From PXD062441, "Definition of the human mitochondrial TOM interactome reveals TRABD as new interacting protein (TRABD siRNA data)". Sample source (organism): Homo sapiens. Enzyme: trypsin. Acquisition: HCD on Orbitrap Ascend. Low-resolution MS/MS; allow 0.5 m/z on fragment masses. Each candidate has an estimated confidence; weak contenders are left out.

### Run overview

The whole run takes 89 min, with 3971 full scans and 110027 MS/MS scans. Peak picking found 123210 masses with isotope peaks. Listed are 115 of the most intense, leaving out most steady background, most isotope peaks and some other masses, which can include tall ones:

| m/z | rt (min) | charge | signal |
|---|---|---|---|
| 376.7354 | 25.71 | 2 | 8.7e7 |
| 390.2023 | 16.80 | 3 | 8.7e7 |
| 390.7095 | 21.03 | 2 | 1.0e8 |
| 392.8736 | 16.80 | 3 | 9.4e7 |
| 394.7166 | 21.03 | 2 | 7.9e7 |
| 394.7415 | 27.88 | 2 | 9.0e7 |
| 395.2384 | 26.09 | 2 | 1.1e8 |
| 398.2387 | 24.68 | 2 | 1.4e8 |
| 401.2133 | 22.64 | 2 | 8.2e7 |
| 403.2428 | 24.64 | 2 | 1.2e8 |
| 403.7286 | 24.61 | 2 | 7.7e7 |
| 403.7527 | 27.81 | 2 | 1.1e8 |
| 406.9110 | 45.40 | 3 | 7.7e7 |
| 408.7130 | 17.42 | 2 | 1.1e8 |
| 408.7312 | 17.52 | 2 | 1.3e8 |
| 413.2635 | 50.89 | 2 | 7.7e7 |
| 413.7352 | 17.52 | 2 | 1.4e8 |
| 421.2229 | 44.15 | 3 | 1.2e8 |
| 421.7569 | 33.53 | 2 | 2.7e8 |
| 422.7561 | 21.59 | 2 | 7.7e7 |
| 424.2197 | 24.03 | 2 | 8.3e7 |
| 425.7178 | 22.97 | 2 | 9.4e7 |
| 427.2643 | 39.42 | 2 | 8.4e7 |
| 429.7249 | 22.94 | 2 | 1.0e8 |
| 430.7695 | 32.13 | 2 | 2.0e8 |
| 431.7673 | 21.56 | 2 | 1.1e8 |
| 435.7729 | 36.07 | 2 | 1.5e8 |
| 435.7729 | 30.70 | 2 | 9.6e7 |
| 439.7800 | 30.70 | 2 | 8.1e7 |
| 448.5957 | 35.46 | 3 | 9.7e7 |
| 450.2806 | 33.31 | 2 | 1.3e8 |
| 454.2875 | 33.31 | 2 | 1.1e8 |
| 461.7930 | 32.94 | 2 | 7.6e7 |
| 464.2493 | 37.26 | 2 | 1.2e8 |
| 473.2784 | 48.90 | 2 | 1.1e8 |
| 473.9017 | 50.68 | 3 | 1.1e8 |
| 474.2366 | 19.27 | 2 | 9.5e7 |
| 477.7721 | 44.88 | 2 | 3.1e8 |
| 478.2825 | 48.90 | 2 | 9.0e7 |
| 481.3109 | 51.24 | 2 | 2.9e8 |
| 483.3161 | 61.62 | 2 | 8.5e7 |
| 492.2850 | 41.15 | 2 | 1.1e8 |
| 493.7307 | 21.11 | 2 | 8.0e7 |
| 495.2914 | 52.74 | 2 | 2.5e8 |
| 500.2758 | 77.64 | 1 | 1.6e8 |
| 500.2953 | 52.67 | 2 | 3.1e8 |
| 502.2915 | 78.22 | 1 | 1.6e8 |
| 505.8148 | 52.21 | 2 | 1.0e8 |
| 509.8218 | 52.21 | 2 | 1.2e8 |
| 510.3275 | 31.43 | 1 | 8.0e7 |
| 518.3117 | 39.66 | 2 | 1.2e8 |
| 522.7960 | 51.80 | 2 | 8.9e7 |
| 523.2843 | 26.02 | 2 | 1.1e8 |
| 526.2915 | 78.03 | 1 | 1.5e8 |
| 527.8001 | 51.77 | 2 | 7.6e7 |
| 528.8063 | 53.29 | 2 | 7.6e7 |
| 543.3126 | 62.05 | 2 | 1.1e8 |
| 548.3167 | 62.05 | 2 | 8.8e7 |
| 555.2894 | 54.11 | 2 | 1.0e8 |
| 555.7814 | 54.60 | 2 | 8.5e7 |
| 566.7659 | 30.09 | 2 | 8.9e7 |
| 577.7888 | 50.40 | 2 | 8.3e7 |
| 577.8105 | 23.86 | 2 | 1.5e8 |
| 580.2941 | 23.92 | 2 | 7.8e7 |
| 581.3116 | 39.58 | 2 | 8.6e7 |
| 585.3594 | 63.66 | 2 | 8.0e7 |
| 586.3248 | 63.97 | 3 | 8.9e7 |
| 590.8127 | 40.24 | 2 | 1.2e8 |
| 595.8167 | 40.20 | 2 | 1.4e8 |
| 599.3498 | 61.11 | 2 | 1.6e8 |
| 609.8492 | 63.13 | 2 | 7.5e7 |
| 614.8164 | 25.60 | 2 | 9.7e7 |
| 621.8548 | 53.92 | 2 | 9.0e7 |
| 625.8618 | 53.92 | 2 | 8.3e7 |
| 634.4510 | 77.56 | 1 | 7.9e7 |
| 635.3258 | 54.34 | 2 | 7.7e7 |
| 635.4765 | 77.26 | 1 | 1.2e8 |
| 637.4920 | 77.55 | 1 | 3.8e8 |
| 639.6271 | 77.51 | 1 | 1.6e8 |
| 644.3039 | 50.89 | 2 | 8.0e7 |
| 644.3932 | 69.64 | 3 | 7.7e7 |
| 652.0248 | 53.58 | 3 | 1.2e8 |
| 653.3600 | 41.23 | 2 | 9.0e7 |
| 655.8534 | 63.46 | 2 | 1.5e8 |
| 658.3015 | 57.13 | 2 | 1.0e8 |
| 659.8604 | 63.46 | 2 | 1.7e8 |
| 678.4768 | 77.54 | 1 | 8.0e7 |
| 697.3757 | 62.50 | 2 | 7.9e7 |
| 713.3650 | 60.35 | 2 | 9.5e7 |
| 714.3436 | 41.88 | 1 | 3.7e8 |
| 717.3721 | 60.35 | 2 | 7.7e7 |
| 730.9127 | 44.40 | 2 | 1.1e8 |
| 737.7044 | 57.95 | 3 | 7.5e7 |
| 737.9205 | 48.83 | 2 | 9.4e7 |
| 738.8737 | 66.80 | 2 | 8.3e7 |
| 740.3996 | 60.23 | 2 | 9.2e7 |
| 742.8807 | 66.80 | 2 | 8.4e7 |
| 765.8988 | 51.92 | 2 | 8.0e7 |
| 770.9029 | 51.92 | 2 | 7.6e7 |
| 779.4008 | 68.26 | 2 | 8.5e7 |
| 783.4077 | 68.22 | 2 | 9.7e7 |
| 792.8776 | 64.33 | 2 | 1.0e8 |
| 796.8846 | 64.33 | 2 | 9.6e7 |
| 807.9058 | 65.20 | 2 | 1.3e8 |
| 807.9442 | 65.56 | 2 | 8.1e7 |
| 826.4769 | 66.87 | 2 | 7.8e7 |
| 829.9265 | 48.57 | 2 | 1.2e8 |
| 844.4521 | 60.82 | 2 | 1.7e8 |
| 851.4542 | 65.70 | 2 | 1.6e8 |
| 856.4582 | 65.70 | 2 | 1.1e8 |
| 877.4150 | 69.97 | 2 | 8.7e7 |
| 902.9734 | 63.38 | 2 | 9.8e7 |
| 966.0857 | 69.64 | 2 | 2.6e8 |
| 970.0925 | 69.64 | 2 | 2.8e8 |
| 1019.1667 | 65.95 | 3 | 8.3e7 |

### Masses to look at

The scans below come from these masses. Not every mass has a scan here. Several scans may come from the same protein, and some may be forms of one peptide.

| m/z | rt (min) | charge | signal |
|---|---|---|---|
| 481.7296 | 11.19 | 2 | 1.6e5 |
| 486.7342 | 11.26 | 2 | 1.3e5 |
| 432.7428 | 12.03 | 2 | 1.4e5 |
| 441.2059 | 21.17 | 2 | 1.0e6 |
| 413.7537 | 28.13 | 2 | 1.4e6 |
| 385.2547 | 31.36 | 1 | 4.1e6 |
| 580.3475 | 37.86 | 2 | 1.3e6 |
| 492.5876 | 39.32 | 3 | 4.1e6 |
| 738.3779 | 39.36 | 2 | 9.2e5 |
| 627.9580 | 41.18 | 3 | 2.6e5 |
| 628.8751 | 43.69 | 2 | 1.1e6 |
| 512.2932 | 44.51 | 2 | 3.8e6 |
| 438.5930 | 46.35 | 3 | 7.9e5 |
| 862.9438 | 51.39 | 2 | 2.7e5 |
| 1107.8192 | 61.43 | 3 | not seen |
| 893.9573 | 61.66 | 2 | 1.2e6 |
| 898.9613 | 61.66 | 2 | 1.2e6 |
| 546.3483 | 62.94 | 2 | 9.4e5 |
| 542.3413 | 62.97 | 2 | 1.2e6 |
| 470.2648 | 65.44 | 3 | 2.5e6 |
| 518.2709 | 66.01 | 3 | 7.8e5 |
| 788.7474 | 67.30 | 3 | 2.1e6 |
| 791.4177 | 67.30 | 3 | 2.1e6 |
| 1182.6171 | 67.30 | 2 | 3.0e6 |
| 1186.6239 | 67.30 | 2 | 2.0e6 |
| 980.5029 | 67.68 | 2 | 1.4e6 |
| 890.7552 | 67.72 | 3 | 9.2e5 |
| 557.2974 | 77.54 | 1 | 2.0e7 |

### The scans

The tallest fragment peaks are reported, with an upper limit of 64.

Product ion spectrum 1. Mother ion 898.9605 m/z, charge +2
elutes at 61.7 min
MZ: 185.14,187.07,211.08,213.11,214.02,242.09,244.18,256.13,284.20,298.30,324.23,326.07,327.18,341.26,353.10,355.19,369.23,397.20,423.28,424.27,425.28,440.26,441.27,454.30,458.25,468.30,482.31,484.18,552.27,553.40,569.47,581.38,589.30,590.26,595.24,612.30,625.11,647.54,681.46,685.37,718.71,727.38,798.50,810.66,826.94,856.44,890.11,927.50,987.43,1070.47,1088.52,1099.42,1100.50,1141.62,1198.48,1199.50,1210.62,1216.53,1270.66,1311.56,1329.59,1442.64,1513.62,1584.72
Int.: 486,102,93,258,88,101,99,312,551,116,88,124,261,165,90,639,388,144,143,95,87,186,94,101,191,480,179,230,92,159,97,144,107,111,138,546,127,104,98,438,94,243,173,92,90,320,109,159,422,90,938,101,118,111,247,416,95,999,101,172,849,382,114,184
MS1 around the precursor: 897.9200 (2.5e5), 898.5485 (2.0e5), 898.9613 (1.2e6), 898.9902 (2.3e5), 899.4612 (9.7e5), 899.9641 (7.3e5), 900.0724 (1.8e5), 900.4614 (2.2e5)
Best match: VIAALLQTMEDQGNQR(+10.01) (high)
Source protein: Importin-5 (IPO5, O00410)
What each peak is: y10 (1216.53), y9 (1088.52), y11 (1329.59), b4 (355.19), b3 (284.20), y5 (612.30), y1 or a2 (185.14), b5 (468.30), y8 (987.43), y10-17 (1199.50), y12 (1442.64), y7 (856.44), a3 (256.13), a4 (327.18), b2 (213.11), y10-18 (1198.48), y6 (727.38), y4 (484.18), a5 (440.26), y14 (1584.72), y11-18 (1311.56), a6 (553.40), b6 (581.38), y5-17 (595.24), y13 (1513.62), parent-18(2+) (890.11), a7 (681.46), y9-18 or b10 (1070.47)

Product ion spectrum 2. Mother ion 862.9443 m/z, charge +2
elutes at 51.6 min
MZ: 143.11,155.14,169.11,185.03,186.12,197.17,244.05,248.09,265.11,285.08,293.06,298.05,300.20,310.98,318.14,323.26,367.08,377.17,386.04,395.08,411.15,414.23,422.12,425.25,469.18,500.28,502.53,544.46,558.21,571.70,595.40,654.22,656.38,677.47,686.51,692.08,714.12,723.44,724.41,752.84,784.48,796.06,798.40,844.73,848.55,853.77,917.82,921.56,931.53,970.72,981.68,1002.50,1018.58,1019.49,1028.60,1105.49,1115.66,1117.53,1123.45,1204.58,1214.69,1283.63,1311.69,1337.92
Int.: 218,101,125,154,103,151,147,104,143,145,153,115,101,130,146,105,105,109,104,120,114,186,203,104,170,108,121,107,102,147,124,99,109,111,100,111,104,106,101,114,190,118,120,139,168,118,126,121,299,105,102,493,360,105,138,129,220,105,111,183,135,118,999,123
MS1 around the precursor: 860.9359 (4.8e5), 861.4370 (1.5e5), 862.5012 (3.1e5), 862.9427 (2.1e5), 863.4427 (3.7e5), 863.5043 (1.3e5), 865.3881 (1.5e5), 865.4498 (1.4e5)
Best match: VANEPVLAFTQGSPER(+10.01) (high)
Source protein: Delta-1-pyrroline-5-carboxylate dehydrogenase, mitochondrial (ALDH4A1, P30038)
What each peak is: y12 (1311.69), y9 (1002.50), y8 (931.53), y10 (1115.66), a2 (143.11), y7 (784.48), b4 (414.23), y1 (185.03), b3 (285.08), y11 (1214.69), y3 (411.15), y12(2+) (656.38), b7 (723.44)

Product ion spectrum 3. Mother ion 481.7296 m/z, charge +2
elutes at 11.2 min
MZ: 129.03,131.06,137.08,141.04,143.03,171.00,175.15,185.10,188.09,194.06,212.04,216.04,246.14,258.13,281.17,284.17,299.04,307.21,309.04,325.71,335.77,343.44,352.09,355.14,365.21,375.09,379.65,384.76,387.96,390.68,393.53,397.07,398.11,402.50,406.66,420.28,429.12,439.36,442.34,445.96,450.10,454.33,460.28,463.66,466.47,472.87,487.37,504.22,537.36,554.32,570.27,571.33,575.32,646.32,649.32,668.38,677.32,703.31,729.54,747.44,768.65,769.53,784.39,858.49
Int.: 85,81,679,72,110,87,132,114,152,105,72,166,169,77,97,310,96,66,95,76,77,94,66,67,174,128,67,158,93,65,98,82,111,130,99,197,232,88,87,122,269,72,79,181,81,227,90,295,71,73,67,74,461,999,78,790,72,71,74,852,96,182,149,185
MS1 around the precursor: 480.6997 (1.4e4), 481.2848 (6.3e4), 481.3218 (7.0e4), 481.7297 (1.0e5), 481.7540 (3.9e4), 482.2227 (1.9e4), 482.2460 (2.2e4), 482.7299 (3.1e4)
Best match: NTTAAEEAR (high)
Source protein: Importin-5 (IPO5, O00410)
What each peak is: y6 (646.32), y7 (747.44), y5 (575.32), y4 (504.22), parent-18(2+) (472.87), y2 (246.14), b2 (216.04), a2 (188.09), y1 (175.15), y3 (375.09), b3-18 (299.04), b6-17 (571.33), b6-18 (570.27)

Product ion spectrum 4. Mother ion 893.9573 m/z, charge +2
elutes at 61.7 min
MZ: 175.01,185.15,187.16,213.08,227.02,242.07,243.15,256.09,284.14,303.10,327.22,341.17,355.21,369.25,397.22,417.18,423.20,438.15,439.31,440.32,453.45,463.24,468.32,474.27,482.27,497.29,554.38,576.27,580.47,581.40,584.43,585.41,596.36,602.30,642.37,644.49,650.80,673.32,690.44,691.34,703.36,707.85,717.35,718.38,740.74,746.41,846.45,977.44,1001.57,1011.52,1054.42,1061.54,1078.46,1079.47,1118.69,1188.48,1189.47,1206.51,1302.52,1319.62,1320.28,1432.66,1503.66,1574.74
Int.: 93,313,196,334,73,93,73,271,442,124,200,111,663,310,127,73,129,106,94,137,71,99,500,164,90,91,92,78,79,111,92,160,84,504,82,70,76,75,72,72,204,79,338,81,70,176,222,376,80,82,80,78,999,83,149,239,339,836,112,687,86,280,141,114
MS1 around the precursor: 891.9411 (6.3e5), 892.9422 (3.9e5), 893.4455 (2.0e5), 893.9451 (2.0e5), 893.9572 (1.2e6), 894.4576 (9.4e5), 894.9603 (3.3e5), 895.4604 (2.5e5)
Compared with scan 1, this peptide measures about 10.01 Da lighter. Recurring here: scan 1's b2, b3, b4, b5 and b6. Shifted by that mass: scan 1's y4 to 474.27, y5 to 602.30, y6 to 717.35, y7 to 846.45, y8 to 977.44.
Best match: VIAALLQTMEDQGNQR (high)
Source protein: Importin-5 (IPO5, O00410)
What each peak is: y9 (1078.46), y10 (1206.51), y11 (1319.62), b4 (355.21), y5 (602.30), b5 (468.32), b3 (284.14), y8 (977.44), y10-17 (1189.47), y6 (717.35), b2 (213.08), a2 (185.15), y12 (1432.66), a3 (256.09), y10-18 (1188.48), y7 (846.45), a4 (327.22), y4 (474.27), y13 (1503.66), a5 (440.32), y2 (303.10), y14 (1574.74), y11-17 (1302.52), b6 (581.40), y1 (175.01), y9 13C (1079.47), y6 13C (718.38), y12-18(2+) (707.85), y9-17 (1061.54), y3 (417.18), b7-18 (691.34)

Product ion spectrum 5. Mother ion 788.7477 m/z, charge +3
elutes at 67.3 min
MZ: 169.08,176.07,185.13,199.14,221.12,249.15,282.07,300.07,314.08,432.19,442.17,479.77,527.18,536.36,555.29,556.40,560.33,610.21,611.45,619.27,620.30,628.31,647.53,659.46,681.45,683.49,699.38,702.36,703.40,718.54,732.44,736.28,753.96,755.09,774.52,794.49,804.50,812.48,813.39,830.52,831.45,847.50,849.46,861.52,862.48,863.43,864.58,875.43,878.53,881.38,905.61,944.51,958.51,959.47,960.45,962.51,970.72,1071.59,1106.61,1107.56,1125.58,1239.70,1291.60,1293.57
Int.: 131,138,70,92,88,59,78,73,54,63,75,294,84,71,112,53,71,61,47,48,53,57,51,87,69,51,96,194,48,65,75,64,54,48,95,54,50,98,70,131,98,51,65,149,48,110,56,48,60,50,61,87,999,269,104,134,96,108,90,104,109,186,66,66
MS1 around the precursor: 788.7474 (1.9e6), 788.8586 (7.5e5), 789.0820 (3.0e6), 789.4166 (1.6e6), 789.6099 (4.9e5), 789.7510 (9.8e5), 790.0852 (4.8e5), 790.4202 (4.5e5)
Best match: LLSSAFDEVYPALPSDVQTAIK (high)
Source protein: Importin-5 (IPO5, O00410)
What each peak is: y9 (958.51), y9(2+) (479.77), y9 13C (959.47), y13(2+) (702.36), y12 (1239.70), y8 (861.52), b9 (962.51), b8 (863.43), b10 (1125.58), y10 (1071.59), b10-18 (1107.56), y7 (774.52), a2 (199.14), y6 (659.46), b9-18 (944.51), y10(2+) (536.36), y5 (560.33), b12 (1293.57), b8 13C (864.58), y12(2+) (620.30), b12(2+) (647.53), y8 13C (862.48), b6 (619.27)

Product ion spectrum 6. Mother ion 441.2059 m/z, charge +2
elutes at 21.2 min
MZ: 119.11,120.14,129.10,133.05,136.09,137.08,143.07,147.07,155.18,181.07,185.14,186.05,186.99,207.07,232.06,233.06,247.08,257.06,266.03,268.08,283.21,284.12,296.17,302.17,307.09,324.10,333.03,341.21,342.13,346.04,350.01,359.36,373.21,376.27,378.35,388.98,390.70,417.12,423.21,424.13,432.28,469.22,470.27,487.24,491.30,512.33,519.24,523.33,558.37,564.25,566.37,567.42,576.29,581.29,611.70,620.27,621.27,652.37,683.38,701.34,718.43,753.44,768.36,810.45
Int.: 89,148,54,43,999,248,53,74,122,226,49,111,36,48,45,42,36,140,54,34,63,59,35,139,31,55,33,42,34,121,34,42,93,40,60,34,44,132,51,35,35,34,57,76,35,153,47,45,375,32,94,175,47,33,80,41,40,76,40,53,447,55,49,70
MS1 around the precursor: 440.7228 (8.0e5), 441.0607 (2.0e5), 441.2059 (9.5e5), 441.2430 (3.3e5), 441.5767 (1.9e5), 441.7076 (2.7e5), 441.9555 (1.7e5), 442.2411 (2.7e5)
Best match: YC(+57.02)ANAFK(+8.01) (high)
Source protein: ATP-binding cassette sub-family E member 1 (ABCE1, P61221)
What each peak is: y6 (718.43), y5 (558.37), imm. F (120.14), y2 (302.17), y1 (155.18), y3 (373.21), y4 (487.24), y4-17 (470.27), b2 (324.10), y6-17 (701.34), a2 (296.17)

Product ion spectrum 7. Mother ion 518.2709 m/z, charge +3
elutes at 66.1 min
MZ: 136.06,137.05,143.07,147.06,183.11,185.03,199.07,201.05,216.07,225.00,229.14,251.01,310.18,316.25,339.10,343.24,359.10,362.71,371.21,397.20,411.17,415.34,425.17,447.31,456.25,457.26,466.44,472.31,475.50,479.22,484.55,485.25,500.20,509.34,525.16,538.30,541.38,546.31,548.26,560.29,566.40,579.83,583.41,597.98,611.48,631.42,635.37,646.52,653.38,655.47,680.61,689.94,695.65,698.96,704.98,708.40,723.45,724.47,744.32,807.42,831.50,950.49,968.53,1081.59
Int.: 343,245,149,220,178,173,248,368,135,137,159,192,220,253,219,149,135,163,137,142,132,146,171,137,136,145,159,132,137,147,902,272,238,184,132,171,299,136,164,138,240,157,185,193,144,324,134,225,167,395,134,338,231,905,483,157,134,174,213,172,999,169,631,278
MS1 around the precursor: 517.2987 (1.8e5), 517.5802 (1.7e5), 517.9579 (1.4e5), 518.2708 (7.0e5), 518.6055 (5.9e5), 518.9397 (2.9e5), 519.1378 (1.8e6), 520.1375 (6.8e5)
Best match: (+57.02)-VSDILHSIFSSYK (fairly high)
Source protein: Importin-5 (IPO5, O00410)
What each peak is: y7 (831.50), y12(2+) (698.96), y8(2+) or y4 (484.55), y8 (968.53), y11(2+) (655.47), imm. Y (136.06), y12-18(2+) (689.94), y5 (631.42), y9(2+) (541.38), y9 (1081.59), y5(2+) (316.25), y2 (310.18), y1 (147.06), y6 (744.32), y10(2+) (597.98), y3 (397.20), a2 (216.07), b3 (359.10), b4 (472.31)

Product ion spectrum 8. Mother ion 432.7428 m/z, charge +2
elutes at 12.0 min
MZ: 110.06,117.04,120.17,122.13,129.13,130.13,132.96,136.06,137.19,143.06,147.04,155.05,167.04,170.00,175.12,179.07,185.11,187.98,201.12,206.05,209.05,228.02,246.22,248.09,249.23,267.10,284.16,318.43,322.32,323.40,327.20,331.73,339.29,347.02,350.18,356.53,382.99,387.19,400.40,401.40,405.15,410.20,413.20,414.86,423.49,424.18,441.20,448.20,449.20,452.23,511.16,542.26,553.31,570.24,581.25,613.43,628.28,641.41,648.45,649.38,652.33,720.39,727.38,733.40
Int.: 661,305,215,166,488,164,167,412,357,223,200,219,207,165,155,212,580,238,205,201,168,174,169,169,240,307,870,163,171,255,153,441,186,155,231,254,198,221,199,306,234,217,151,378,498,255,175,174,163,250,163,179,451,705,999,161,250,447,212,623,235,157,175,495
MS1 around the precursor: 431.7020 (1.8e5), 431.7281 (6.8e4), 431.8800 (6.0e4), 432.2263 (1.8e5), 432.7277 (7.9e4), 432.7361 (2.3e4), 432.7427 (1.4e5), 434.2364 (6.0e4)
Best match: GR(+10.01)VEEVR(+10.01) (high)
Source protein: Cyclin-dependent kinase inhibitor 2A (CDKN2A, P42771)
What each peak is: b5 (581.25), y2 (284.16), y1 (185.11), parent-18(2+) (423.49), y5 (641.41), b4 (452.23), b2-18 (206.05), y4 (542.26), y3 (413.20)

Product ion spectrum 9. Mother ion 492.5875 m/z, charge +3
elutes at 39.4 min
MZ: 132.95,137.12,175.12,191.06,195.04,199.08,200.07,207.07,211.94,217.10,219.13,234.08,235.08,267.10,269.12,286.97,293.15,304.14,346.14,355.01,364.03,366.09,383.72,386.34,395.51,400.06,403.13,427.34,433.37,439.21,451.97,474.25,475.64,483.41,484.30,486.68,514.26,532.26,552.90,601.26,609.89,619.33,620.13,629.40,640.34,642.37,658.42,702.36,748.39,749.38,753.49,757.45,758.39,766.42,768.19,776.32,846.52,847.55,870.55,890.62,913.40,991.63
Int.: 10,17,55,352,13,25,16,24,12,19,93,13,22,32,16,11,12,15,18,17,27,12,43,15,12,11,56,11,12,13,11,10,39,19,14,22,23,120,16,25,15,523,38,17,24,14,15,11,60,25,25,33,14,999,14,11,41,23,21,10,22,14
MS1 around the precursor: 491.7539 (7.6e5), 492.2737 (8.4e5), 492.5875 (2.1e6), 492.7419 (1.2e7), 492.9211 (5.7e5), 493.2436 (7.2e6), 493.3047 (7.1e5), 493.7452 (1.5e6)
Best match: C(+57.02)PNLTHLNLSGNK(+8.01) (fairly high)
Source protein: Acidic leucine-rich nuclear phosphoprotein 32 family member A (ANP32A, P39687)
What each peak is: b9(2+) (532.26), b8(2+) (475.64), y7 (753.49), y4(2+) (207.07), y6 (640.34), parent-18(3+) (486.68)

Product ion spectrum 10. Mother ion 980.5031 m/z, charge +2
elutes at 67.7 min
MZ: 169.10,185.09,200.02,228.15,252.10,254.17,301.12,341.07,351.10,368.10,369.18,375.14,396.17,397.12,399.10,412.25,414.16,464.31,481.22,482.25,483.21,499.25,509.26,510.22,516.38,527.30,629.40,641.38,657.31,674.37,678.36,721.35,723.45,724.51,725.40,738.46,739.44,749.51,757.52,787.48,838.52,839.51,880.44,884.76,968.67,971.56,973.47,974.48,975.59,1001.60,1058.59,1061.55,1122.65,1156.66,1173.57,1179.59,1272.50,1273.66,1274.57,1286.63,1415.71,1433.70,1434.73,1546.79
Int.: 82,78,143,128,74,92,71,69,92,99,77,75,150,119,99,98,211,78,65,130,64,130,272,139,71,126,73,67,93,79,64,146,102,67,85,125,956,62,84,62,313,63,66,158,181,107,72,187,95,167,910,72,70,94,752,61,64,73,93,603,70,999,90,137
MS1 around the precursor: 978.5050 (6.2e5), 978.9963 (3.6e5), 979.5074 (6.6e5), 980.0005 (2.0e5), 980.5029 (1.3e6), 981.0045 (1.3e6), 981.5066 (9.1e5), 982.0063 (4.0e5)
Best match: EGINIFLDGYVPTENLR(+10.01) (high)
Source protein: ATP-binding cassette sub-family E member 1 (ABCE1, P61221)
What each peak is: y12 (1433.70), y6 (739.44), y9 (1058.59), y10 (1173.57), y11 (1286.63), y7 (838.52), b5-18 (509.26), b4 (414.16), y8 (1001.60), b4-18 (396.17), y6-18 (721.35), y13 (1546.79), a5 (499.25), b5 (527.30), parent-18(2+) (971.56), y3 (412.25), b6-17 (657.31), y12 13C (1434.73), b2-18 (169.10), b6 (674.37), y1 (185.09), y12-18 (1415.71), b10 (1122.65), y7 13C (839.51), b7 (787.48)

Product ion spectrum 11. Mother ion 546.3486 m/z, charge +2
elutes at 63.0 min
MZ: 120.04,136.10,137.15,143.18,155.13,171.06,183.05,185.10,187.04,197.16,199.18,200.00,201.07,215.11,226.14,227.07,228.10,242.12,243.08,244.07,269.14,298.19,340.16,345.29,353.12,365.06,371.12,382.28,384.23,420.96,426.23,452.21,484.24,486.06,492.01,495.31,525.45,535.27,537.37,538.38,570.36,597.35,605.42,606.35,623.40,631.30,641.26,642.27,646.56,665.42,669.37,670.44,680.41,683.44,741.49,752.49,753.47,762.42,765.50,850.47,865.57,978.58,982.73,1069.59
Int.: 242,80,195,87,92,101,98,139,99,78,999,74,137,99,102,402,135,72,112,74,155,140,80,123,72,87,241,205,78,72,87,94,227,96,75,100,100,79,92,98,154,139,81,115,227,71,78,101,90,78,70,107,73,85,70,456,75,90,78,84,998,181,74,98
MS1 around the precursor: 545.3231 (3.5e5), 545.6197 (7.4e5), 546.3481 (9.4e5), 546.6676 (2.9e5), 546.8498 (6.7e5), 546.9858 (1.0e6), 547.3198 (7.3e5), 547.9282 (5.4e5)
Best match: LLLEQILNK(+8.01) (high)
Source protein: Origin recognition complex subunit 5 (ORC5, O43913)
What each peak is: a2 (199.18), y7 (865.57), y6 (752.49), b2 (227.07), y5 (623.40), y3 (382.28), y1-18 (137.15), y8 (978.58), y2 (269.14), b5 (597.35), y5-17 (606.35), y4 (495.31), parent-18(2+) (537.37), y1 (155.13), y5-18 (605.42), b3 (340.16), y6 13C (753.47)

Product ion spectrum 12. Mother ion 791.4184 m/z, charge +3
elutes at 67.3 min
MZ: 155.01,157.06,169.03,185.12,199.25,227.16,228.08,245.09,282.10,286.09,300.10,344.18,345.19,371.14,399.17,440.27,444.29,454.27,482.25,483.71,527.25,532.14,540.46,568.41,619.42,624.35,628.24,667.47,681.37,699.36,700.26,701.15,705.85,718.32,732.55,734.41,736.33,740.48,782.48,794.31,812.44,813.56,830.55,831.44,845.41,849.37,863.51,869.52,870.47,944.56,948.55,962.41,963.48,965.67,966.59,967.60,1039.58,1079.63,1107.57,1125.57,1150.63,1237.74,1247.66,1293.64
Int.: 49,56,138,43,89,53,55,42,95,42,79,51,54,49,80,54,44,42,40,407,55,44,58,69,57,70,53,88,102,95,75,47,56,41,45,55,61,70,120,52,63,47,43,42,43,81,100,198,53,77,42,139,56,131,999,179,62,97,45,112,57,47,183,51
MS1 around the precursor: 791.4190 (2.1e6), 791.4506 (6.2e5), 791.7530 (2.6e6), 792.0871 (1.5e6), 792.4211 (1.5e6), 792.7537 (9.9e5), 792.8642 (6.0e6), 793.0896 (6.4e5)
Compared with scan 5, the neutral mass is about 8.01 Da heavier. Recurring here: scan 5's b6, b8, b9, b10 and b12. Moved by the same mass: that scan's y5 to 568.41, y6 to 667.47, y7 to 782.48, y8 to 869.52, y9 to 966.59.
Best match: LLSSAFDEVYPALPSDVQTAIK(+8.01) (high)
Source protein: Importin-5 (IPO5, O00410)
What each peak is: y9 (966.59), y9(2+) (483.71), y8 (869.52), y12 (1247.66), y9 13C (967.60), b9 (962.41), y7 (782.48), b10 (1125.57), b8 (863.51), y10 (1079.63), a2 (199.25), y6 (667.47), b9-18 (944.56), y12(2+) (624.35), y5 (568.41), y10(2+) (540.46), b6 (619.42), y11 (1150.63), y13(2+) (705.85), b9 13C (963.48), b7 (734.41), y4 (440.27), y8 13C (870.47), b2 (227.16), b12 (1293.64), b10-18 (1107.57), a5 (444.29), b8-18 (845.41), y9-18 (948.55), b5-18 (454.27)

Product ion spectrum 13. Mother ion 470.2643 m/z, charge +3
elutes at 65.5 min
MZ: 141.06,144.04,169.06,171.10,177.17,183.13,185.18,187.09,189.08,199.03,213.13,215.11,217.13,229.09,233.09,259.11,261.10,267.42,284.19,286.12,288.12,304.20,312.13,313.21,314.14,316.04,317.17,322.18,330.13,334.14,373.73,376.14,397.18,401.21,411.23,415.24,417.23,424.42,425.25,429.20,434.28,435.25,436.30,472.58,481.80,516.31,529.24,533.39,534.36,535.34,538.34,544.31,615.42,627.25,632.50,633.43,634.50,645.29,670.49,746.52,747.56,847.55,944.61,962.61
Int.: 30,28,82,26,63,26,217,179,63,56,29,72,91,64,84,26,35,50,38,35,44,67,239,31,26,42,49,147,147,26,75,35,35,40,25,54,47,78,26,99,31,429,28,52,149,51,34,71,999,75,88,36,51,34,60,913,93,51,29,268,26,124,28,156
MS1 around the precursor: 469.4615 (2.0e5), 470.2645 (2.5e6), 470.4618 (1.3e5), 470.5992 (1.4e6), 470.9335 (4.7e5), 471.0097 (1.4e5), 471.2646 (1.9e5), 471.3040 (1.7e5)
Best match: EGFLDTLVVLHR(+10.01) (high)
Source protein: Cyclin-dependent kinase inhibitor 2A (CDKN2A, P42771) (or a close relative)
What each peak is: y4 (534.36), y5 (633.43), y3 (435.25), y6 (746.52), y1 (185.18), b2 (187.09), y8 (962.61), y8(2+) (481.80), y2 (322.18), y7 (847.55), b4-18 or b8-18(2+) (429.20), y5 13C (634.50), y9(2+) (538.34), b2-18 (169.06), y7(2+) (424.42), y6(2+) (373.73), y2-18 (304.20), y4-18 (516.31), b6-18 (645.29), y5-18 (615.42), y3-18 (417.23), y3 13C (436.30), y8-18 (944.61), b3 (334.14), y6 13C (747.56)

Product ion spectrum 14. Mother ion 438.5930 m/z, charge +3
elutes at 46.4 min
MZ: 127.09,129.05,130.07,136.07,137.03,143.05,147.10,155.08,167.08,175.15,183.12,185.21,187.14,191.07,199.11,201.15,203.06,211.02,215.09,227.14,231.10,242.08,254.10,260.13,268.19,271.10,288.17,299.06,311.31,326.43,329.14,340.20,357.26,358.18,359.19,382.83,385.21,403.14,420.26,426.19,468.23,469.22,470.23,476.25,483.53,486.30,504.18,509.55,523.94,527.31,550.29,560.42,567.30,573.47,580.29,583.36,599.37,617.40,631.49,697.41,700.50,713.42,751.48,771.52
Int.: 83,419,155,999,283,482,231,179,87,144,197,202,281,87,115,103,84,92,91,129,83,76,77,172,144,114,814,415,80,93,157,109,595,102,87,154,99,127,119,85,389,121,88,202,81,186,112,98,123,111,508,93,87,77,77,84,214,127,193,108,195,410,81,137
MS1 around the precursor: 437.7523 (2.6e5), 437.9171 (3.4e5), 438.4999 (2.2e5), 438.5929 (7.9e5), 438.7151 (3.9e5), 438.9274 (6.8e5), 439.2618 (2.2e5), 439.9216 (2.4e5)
Best match: (+57.02)-IKDLSTIEPLK (medium)
Source protein: Acidic leucine-rich nuclear phosphoprotein 32 family member A (ANP32A, P39687) (or a close relative), if the peptide is right
What each peak is: y3 (357.26), a1 (143.05), y1-18 (129.05), y4-18 (468.23), y1 (147.10), y5 (599.37), y6 (700.50), y4 (486.30), y2 (260.13), b4 (527.31), y3-17 (340.20), b6-18 (697.41), y2-18 (242.08)

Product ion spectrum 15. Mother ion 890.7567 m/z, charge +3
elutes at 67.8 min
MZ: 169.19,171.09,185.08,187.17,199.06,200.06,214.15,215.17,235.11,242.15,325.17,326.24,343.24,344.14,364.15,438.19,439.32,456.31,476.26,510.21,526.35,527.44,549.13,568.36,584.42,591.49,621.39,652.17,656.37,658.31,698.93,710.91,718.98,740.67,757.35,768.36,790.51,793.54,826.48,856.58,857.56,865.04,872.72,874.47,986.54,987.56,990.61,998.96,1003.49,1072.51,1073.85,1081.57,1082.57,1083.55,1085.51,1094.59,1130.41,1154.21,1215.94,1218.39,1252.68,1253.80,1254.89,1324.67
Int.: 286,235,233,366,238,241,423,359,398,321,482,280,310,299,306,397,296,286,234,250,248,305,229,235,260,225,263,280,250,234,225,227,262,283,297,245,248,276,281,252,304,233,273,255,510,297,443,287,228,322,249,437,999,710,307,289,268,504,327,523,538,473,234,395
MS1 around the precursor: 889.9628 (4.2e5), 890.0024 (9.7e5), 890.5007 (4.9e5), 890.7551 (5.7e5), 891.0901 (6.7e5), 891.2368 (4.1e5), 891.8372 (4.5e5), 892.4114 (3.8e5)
Best match: YAEYFLR(+10.01)PMLQYVC(+57.02)DNSPEVR(+10.01) (high)
Source protein: Importin-5 (IPO5, O00410)
What each peak is: y19(2+) (1218.39), y8 (986.54), y18(2+) (1154.21), b2 (235.11), y17(2+) (1072.51), y9 (1085.51), b3 (364.15), y8 13C (987.56), y16(2+) (998.96), y7 (826.48), b12(2+) (793.54), b5-18 (656.37), y4 (510.21), y1 (185.08), b9(2+) (591.49)

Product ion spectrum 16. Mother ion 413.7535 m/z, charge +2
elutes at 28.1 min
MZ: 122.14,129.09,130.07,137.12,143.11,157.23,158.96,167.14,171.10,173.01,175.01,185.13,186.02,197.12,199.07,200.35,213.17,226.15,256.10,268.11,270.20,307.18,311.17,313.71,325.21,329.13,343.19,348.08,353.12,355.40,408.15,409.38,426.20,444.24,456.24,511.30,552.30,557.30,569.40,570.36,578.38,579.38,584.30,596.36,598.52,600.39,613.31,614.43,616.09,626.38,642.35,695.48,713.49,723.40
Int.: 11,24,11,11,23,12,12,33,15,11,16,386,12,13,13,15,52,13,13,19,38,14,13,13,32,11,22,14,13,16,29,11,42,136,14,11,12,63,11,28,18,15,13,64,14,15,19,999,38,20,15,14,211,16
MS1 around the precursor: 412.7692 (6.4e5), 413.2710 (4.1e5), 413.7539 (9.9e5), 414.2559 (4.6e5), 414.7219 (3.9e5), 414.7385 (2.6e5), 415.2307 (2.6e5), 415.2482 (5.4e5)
Best match: LVGLTGTR(+10.01) (high)
Source protein: Protein SCO1 homolog, mitochondrial (SCO1, O75880)
What each peak is: y6 (614.43), y1 or a2 (185.13), y7 (713.49), y4 (444.24), y6-18 (596.36), y5 (557.30), b2 (213.17), y4-18 (426.20), b3 (270.20), y1-18 (167.14), y3-18 (325.21), y3 (343.19)

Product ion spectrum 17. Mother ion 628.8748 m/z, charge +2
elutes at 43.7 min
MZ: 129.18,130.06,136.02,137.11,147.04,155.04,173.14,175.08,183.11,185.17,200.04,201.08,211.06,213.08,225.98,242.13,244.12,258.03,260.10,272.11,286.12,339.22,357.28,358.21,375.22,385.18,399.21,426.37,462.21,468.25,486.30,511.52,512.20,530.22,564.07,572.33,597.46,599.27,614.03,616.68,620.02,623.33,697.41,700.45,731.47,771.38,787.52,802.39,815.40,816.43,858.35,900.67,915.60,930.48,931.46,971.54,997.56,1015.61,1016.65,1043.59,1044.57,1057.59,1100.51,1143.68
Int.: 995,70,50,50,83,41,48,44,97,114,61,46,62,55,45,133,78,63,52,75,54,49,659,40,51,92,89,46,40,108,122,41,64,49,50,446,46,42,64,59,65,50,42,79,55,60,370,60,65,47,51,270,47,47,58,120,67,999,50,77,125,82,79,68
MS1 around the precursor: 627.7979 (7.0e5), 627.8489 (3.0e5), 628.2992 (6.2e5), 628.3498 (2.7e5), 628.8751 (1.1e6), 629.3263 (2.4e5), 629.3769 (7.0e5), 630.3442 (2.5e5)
Best match: IKDLSTIEPLK (low) / LKDISTLEPLK (low)
Source protein: Acidic leucine-rich nuclear phosphoprotein 32 family member A (ANP32A, P39687) (or a close relative)
What each peak is, taking the likeliest candidate: y9 (1015.61), y1-18 (129.18), y3 or b3 (357.28), y10(2+) (572.33), y7 (787.52), y8 or b8 (900.67), b2 (242.13), y4 (486.30), y4-18 (468.25), y7-18(2+) (385.18), y1 (147.04), y6 (700.45), y10 (1143.68), parent-18(2+) (620.02), b7 (771.38), y2 (260.10), y9 13C (1016.65)

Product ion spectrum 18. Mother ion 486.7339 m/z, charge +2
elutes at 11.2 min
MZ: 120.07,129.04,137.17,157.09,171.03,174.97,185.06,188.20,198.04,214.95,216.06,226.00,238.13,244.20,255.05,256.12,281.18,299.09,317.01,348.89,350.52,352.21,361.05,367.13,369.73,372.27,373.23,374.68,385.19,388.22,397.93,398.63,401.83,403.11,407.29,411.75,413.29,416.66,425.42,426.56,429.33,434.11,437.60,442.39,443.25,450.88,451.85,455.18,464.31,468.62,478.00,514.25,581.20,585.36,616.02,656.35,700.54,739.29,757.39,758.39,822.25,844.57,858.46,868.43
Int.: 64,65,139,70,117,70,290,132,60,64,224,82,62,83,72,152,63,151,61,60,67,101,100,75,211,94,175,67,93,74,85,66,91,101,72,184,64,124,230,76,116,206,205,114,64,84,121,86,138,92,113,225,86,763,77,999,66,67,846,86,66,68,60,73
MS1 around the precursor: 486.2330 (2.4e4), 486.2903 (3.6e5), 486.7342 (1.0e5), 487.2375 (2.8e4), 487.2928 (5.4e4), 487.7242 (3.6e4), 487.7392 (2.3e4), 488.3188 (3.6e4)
Relative to scan 3, this peptide measures about 10.01 Da heavier. Shared peaks include that scan's b2. Moved by the same mass: scan 3's y1 to 185.06, y2 to 256.12, y3 to 385.19, y4 to 514.25, y5 to 585.36.
Best match: NTTAAEEAR(+10.01) (high)
Source protein: Importin-5 (IPO5, O00410)
What each peak is: y6 (656.35), y7 (757.39), y5 (585.36), y1 (185.06), y4 (514.25), b2 (216.06), y2 (256.12), b3-18 (299.09), a2 (188.20), parent-18(2+) (478.00), y3 (385.19), y7 13C (758.39), y3-18 (367.13), b4 (388.22), y7-18 (739.29), y2-18 (238.13), b3 (317.01), y8 (858.46), b2-18 (198.04)

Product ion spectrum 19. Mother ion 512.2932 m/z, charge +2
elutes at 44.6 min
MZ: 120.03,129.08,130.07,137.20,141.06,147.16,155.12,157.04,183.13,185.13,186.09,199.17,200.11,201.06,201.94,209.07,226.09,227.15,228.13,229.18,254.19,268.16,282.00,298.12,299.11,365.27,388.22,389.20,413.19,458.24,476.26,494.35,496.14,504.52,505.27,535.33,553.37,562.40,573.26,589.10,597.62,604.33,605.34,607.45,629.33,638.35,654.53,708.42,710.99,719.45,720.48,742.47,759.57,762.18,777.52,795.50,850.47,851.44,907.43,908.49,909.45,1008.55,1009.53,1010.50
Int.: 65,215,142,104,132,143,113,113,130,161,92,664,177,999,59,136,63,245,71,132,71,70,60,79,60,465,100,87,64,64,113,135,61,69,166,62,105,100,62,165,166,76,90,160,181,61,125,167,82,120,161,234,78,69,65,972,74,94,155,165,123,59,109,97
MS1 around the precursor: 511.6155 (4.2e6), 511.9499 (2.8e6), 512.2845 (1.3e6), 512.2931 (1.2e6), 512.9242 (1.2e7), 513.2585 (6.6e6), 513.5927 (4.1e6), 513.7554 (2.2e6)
Best match: DLSTIEPLK(+8.01) (low) / DISTLEPLK(+8.01) (low)
Source protein: Acidic leucine-rich nuclear phosphoprotein 32 family member A (ANP32A, P39687) (or a close relative)
What each peak is, taking the likeliest candidate: a2 (201.06), y7 (795.50), y3 (365.27), y6 (708.42), y8 (908.49), y5 (607.45), y4 (494.35), b2 (229.18), y8 13C (909.45), y1 (155.12), y1-18 (137.20), b8-18 (851.44), b3-18 (298.12), y2 (268.16), y7-18 (777.52)

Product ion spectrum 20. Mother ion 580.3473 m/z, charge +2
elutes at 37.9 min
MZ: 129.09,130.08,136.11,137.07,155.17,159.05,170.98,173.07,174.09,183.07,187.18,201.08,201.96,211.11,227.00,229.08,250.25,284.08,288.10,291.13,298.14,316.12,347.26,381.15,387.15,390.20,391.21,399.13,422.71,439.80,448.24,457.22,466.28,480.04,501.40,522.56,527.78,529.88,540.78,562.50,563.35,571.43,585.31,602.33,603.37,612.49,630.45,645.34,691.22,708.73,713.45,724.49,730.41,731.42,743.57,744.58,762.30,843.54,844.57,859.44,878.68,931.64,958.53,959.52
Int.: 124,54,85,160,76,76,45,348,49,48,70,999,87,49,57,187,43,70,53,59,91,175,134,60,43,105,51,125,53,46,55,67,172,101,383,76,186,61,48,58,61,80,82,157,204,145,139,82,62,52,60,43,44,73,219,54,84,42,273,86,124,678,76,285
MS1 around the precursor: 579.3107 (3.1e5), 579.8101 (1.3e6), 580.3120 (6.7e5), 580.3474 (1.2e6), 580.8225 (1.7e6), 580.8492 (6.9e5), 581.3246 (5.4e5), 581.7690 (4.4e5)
Best match: DLSTIEPLK(+8.01)K(+8.01) (low) / DISTLEPLK(+8.01)K(+8.01) (low)
Source protein: Acidic leucine-rich nuclear phosphoprotein 32 family member A (ANP32A, P39687) (or a close relative)
What each peak is, taking the likeliest candidate: a2 (201.08), y8 (931.64), y4 (501.40), y7 (844.57), y6 (743.57), b2 (229.08), b3 (316.12), y8(2+) (466.28), y1-18 (137.07), y5-18 (612.49), y5 (630.45), b4-18 (399.13), b3-18 (298.14), parent-18(2+) (571.43), y1 (155.17), y2 (291.13), y6 13C (744.58), a3 (288.10), b2-18 (211.11)

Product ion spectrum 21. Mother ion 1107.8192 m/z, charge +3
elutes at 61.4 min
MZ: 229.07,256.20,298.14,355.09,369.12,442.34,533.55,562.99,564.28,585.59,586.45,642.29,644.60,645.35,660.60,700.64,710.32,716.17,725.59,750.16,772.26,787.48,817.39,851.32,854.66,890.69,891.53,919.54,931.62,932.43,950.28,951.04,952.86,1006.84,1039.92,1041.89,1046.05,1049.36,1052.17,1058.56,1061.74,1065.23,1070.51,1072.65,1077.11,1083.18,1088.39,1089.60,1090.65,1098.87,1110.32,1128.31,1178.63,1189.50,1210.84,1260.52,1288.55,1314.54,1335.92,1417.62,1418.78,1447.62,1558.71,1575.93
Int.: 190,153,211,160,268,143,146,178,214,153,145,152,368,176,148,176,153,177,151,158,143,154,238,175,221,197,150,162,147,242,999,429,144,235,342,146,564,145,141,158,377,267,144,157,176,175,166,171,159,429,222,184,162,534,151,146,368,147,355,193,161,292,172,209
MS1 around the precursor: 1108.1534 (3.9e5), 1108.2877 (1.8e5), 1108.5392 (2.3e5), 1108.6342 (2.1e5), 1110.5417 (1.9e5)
Best match: R(+10.01)QDEDYDEQVEESLQDEDDNDVYILTK(+8.01) (fairly high)
Source protein: Importin-5 (IPO5, O00410)
What each peak is: b9 (1189.50), b10(2+) (644.60), b10 (1288.55), y12 (1447.62), b7 (932.43), b6 or b13(2+) (817.39), b11 (1417.62), y13-17 (1558.71), b11 13C (1418.78), y2 (256.20), y16(2+) (952.86)

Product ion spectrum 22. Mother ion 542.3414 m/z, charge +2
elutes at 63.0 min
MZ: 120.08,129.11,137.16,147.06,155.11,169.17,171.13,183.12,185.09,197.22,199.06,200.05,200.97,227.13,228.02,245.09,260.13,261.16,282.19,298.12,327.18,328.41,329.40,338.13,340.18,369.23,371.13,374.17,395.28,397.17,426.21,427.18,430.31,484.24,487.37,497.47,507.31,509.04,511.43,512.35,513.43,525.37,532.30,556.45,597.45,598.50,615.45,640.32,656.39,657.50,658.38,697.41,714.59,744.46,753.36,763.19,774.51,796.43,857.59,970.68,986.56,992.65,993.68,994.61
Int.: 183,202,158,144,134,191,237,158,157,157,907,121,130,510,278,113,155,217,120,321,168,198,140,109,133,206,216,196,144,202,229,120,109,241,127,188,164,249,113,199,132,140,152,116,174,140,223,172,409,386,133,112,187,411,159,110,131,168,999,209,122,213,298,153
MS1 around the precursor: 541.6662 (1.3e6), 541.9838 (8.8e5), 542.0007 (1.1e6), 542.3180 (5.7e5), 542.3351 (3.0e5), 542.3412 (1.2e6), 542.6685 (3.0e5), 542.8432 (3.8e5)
Compared with scan 11, the neutral mass is about 8.01 Da lighter. Shared peaks include that scan's b2 and b3. Shifted by that mass: that scan's y1 to 147.06, y2 to 261.16, y3 to 374.17, y4 to 487.37, y5 to 615.45.
Best match: LLLEQILNK (high)
Source protein: Origin recognition complex subunit 5 (ORC5, O43913)
What each peak is: y7 (857.59), a2 (199.06), b2 (227.13), y6 (744.46), y5 (615.45), y2 (261.16), y8 (970.68), y1-18 (129.11), y3 (374.17), b5 or y5-18 (597.45), y1 (147.06), b3 (340.18), y4 (487.37)

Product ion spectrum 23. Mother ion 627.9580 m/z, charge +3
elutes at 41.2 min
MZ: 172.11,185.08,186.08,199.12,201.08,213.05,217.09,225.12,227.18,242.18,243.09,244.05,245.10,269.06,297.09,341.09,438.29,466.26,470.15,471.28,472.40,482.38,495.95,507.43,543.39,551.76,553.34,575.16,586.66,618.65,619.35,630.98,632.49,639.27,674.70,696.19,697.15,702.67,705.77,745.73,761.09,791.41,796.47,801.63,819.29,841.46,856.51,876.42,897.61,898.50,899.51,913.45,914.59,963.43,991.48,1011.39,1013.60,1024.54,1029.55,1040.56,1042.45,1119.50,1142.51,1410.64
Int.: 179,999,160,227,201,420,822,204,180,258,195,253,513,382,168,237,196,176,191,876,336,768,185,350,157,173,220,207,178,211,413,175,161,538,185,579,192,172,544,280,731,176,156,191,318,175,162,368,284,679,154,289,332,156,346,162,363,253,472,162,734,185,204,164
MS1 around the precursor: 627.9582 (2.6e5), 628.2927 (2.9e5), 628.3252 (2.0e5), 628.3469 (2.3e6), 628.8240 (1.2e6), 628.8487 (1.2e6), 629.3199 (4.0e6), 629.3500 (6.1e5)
Best match: MLVQC(+57.02)MQDQEHPSIR(+10.01) (high)
Source protein: Importin-5 (IPO5, O00410)
What each peak is: y1 (185.08), y11(3+) (471.28), a2 (217.09), y4 (482.38), y11(2+) (705.77), b2 (245.10), y5 (619.35), y7 (876.42), y8 (991.48), y13(2+) (819.29), y9 (1119.50), b2-18 (227.18), y9-17(2+) or y9-18(2+) (551.76), y11 (1410.64), b10(2+) (632.49)

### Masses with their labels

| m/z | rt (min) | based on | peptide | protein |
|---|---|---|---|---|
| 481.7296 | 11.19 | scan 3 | NTTAAEEAR | IPO5 |
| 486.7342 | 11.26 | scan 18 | NTTAAEEAR(+10.01) | IPO5 |
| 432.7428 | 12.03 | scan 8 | GR(+10.01)VEEVR(+10.01) | CDKN2A |
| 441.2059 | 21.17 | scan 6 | YC(+57.02)ANAFK(+8.01) | ABCE1 |
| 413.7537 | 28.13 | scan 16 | LVGLTGTR(+10.01) | SCO1 |
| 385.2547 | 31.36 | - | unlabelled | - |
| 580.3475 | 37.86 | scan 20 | DLSTIEPLK(+8.01)K(+8.01) (I or L uncertain) | ANP32A (or a close relative) |
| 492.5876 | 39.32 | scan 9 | C(+57.02)PNLTHLNLSGNK(+8.01) | ANP32A |
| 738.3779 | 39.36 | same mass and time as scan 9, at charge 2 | C(+57.02)PNLTHLNLSGNK(+8.01) | ANP32A |
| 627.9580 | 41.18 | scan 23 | MLVQC(+57.02)MQDQEHPSIR(+10.01) | IPO5 |
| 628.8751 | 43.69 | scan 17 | IKDLSTIEPLK (I or L uncertain) | ANP32A (or a close relative) |
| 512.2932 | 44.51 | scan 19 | DLSTIEPLK(+8.01) (I or L uncertain) | ANP32A (or a close relative) |
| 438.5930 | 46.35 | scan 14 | (+57.02)-IKDLSTIEPLK (uncertain) | ANP32A (or a close relative), if the peptide is right |
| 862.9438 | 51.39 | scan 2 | VANEPVLAFTQGSPER(+10.01) | ALDH4A1 |
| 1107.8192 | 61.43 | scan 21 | R(+10.01)QDEDYDEQVEESLQDEDDNDVYILTK(+8.01) | IPO5 |
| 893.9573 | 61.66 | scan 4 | VIAALLQTMEDQGNQR | IPO5 |
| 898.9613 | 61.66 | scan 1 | VIAALLQTMEDQGNQR(+10.01) | IPO5 |
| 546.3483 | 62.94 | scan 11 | LLLEQILNK(+8.01) | ORC5 |
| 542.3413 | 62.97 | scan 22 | LLLEQILNK | ORC5 |
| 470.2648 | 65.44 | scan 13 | EGFLDTLVVLHR(+10.01) | CDKN2A (or a close relative) |
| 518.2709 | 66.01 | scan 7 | (+57.02)-VSDILHSIFSSYK | IPO5 |
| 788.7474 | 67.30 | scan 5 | LLSSAFDEVYPALPSDVQTAIK | IPO5 |
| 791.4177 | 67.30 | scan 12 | LLSSAFDEVYPALPSDVQTAIK(+8.01) | IPO5 |
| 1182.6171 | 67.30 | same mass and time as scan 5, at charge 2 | LLSSAFDEVYPALPSDVQTAIK | IPO5 |
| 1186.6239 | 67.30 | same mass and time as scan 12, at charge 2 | LLSSAFDEVYPALPSDVQTAIK(+8.01) | IPO5 |
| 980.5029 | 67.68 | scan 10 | EGINIFLDGYVPTENLR(+10.01) | ABCE1 |
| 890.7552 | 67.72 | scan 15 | YAEYFLR(+10.01)PMLQYVC(+57.02)DNSPEVR(+10.01) | IPO5 |
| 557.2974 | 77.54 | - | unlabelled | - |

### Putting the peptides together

- Scans 1, 3, 4, 5, 7, 12, 15, 18, 21 and 23: 7 peptides of Importin-5 (IPO5, O00410). These scans cover residues 51-59, 69-90, 176-190, 442-457, 815-854 and 902-922 of its 1097 residues.
- Scans 6 and 10: 2 peptides of ATP-binding cassette sub-family E member 1 (ABCE1, P61221). These scans cover residues 87-93 and 307-323 of its 599 residues.
- Scans 8 and 13: 2 peptides of Cyclin-dependent kinase inhibitor 2A (CDKN2A, P42771). These scans cover residues 23-29 and 88-99 of its 156 residues. 1 of the peptides could also come from a close relative.
- Scans 9, 17, 19 and 20: 4 peptides of Acidic leucine-rich nuclear phosphoprotein 32 family member A (ANP32A, P39687). These scans cover residues 87-111 of its 249 residues. 3 of the peptides could also come from a close relative. Scan 14 may belong here too.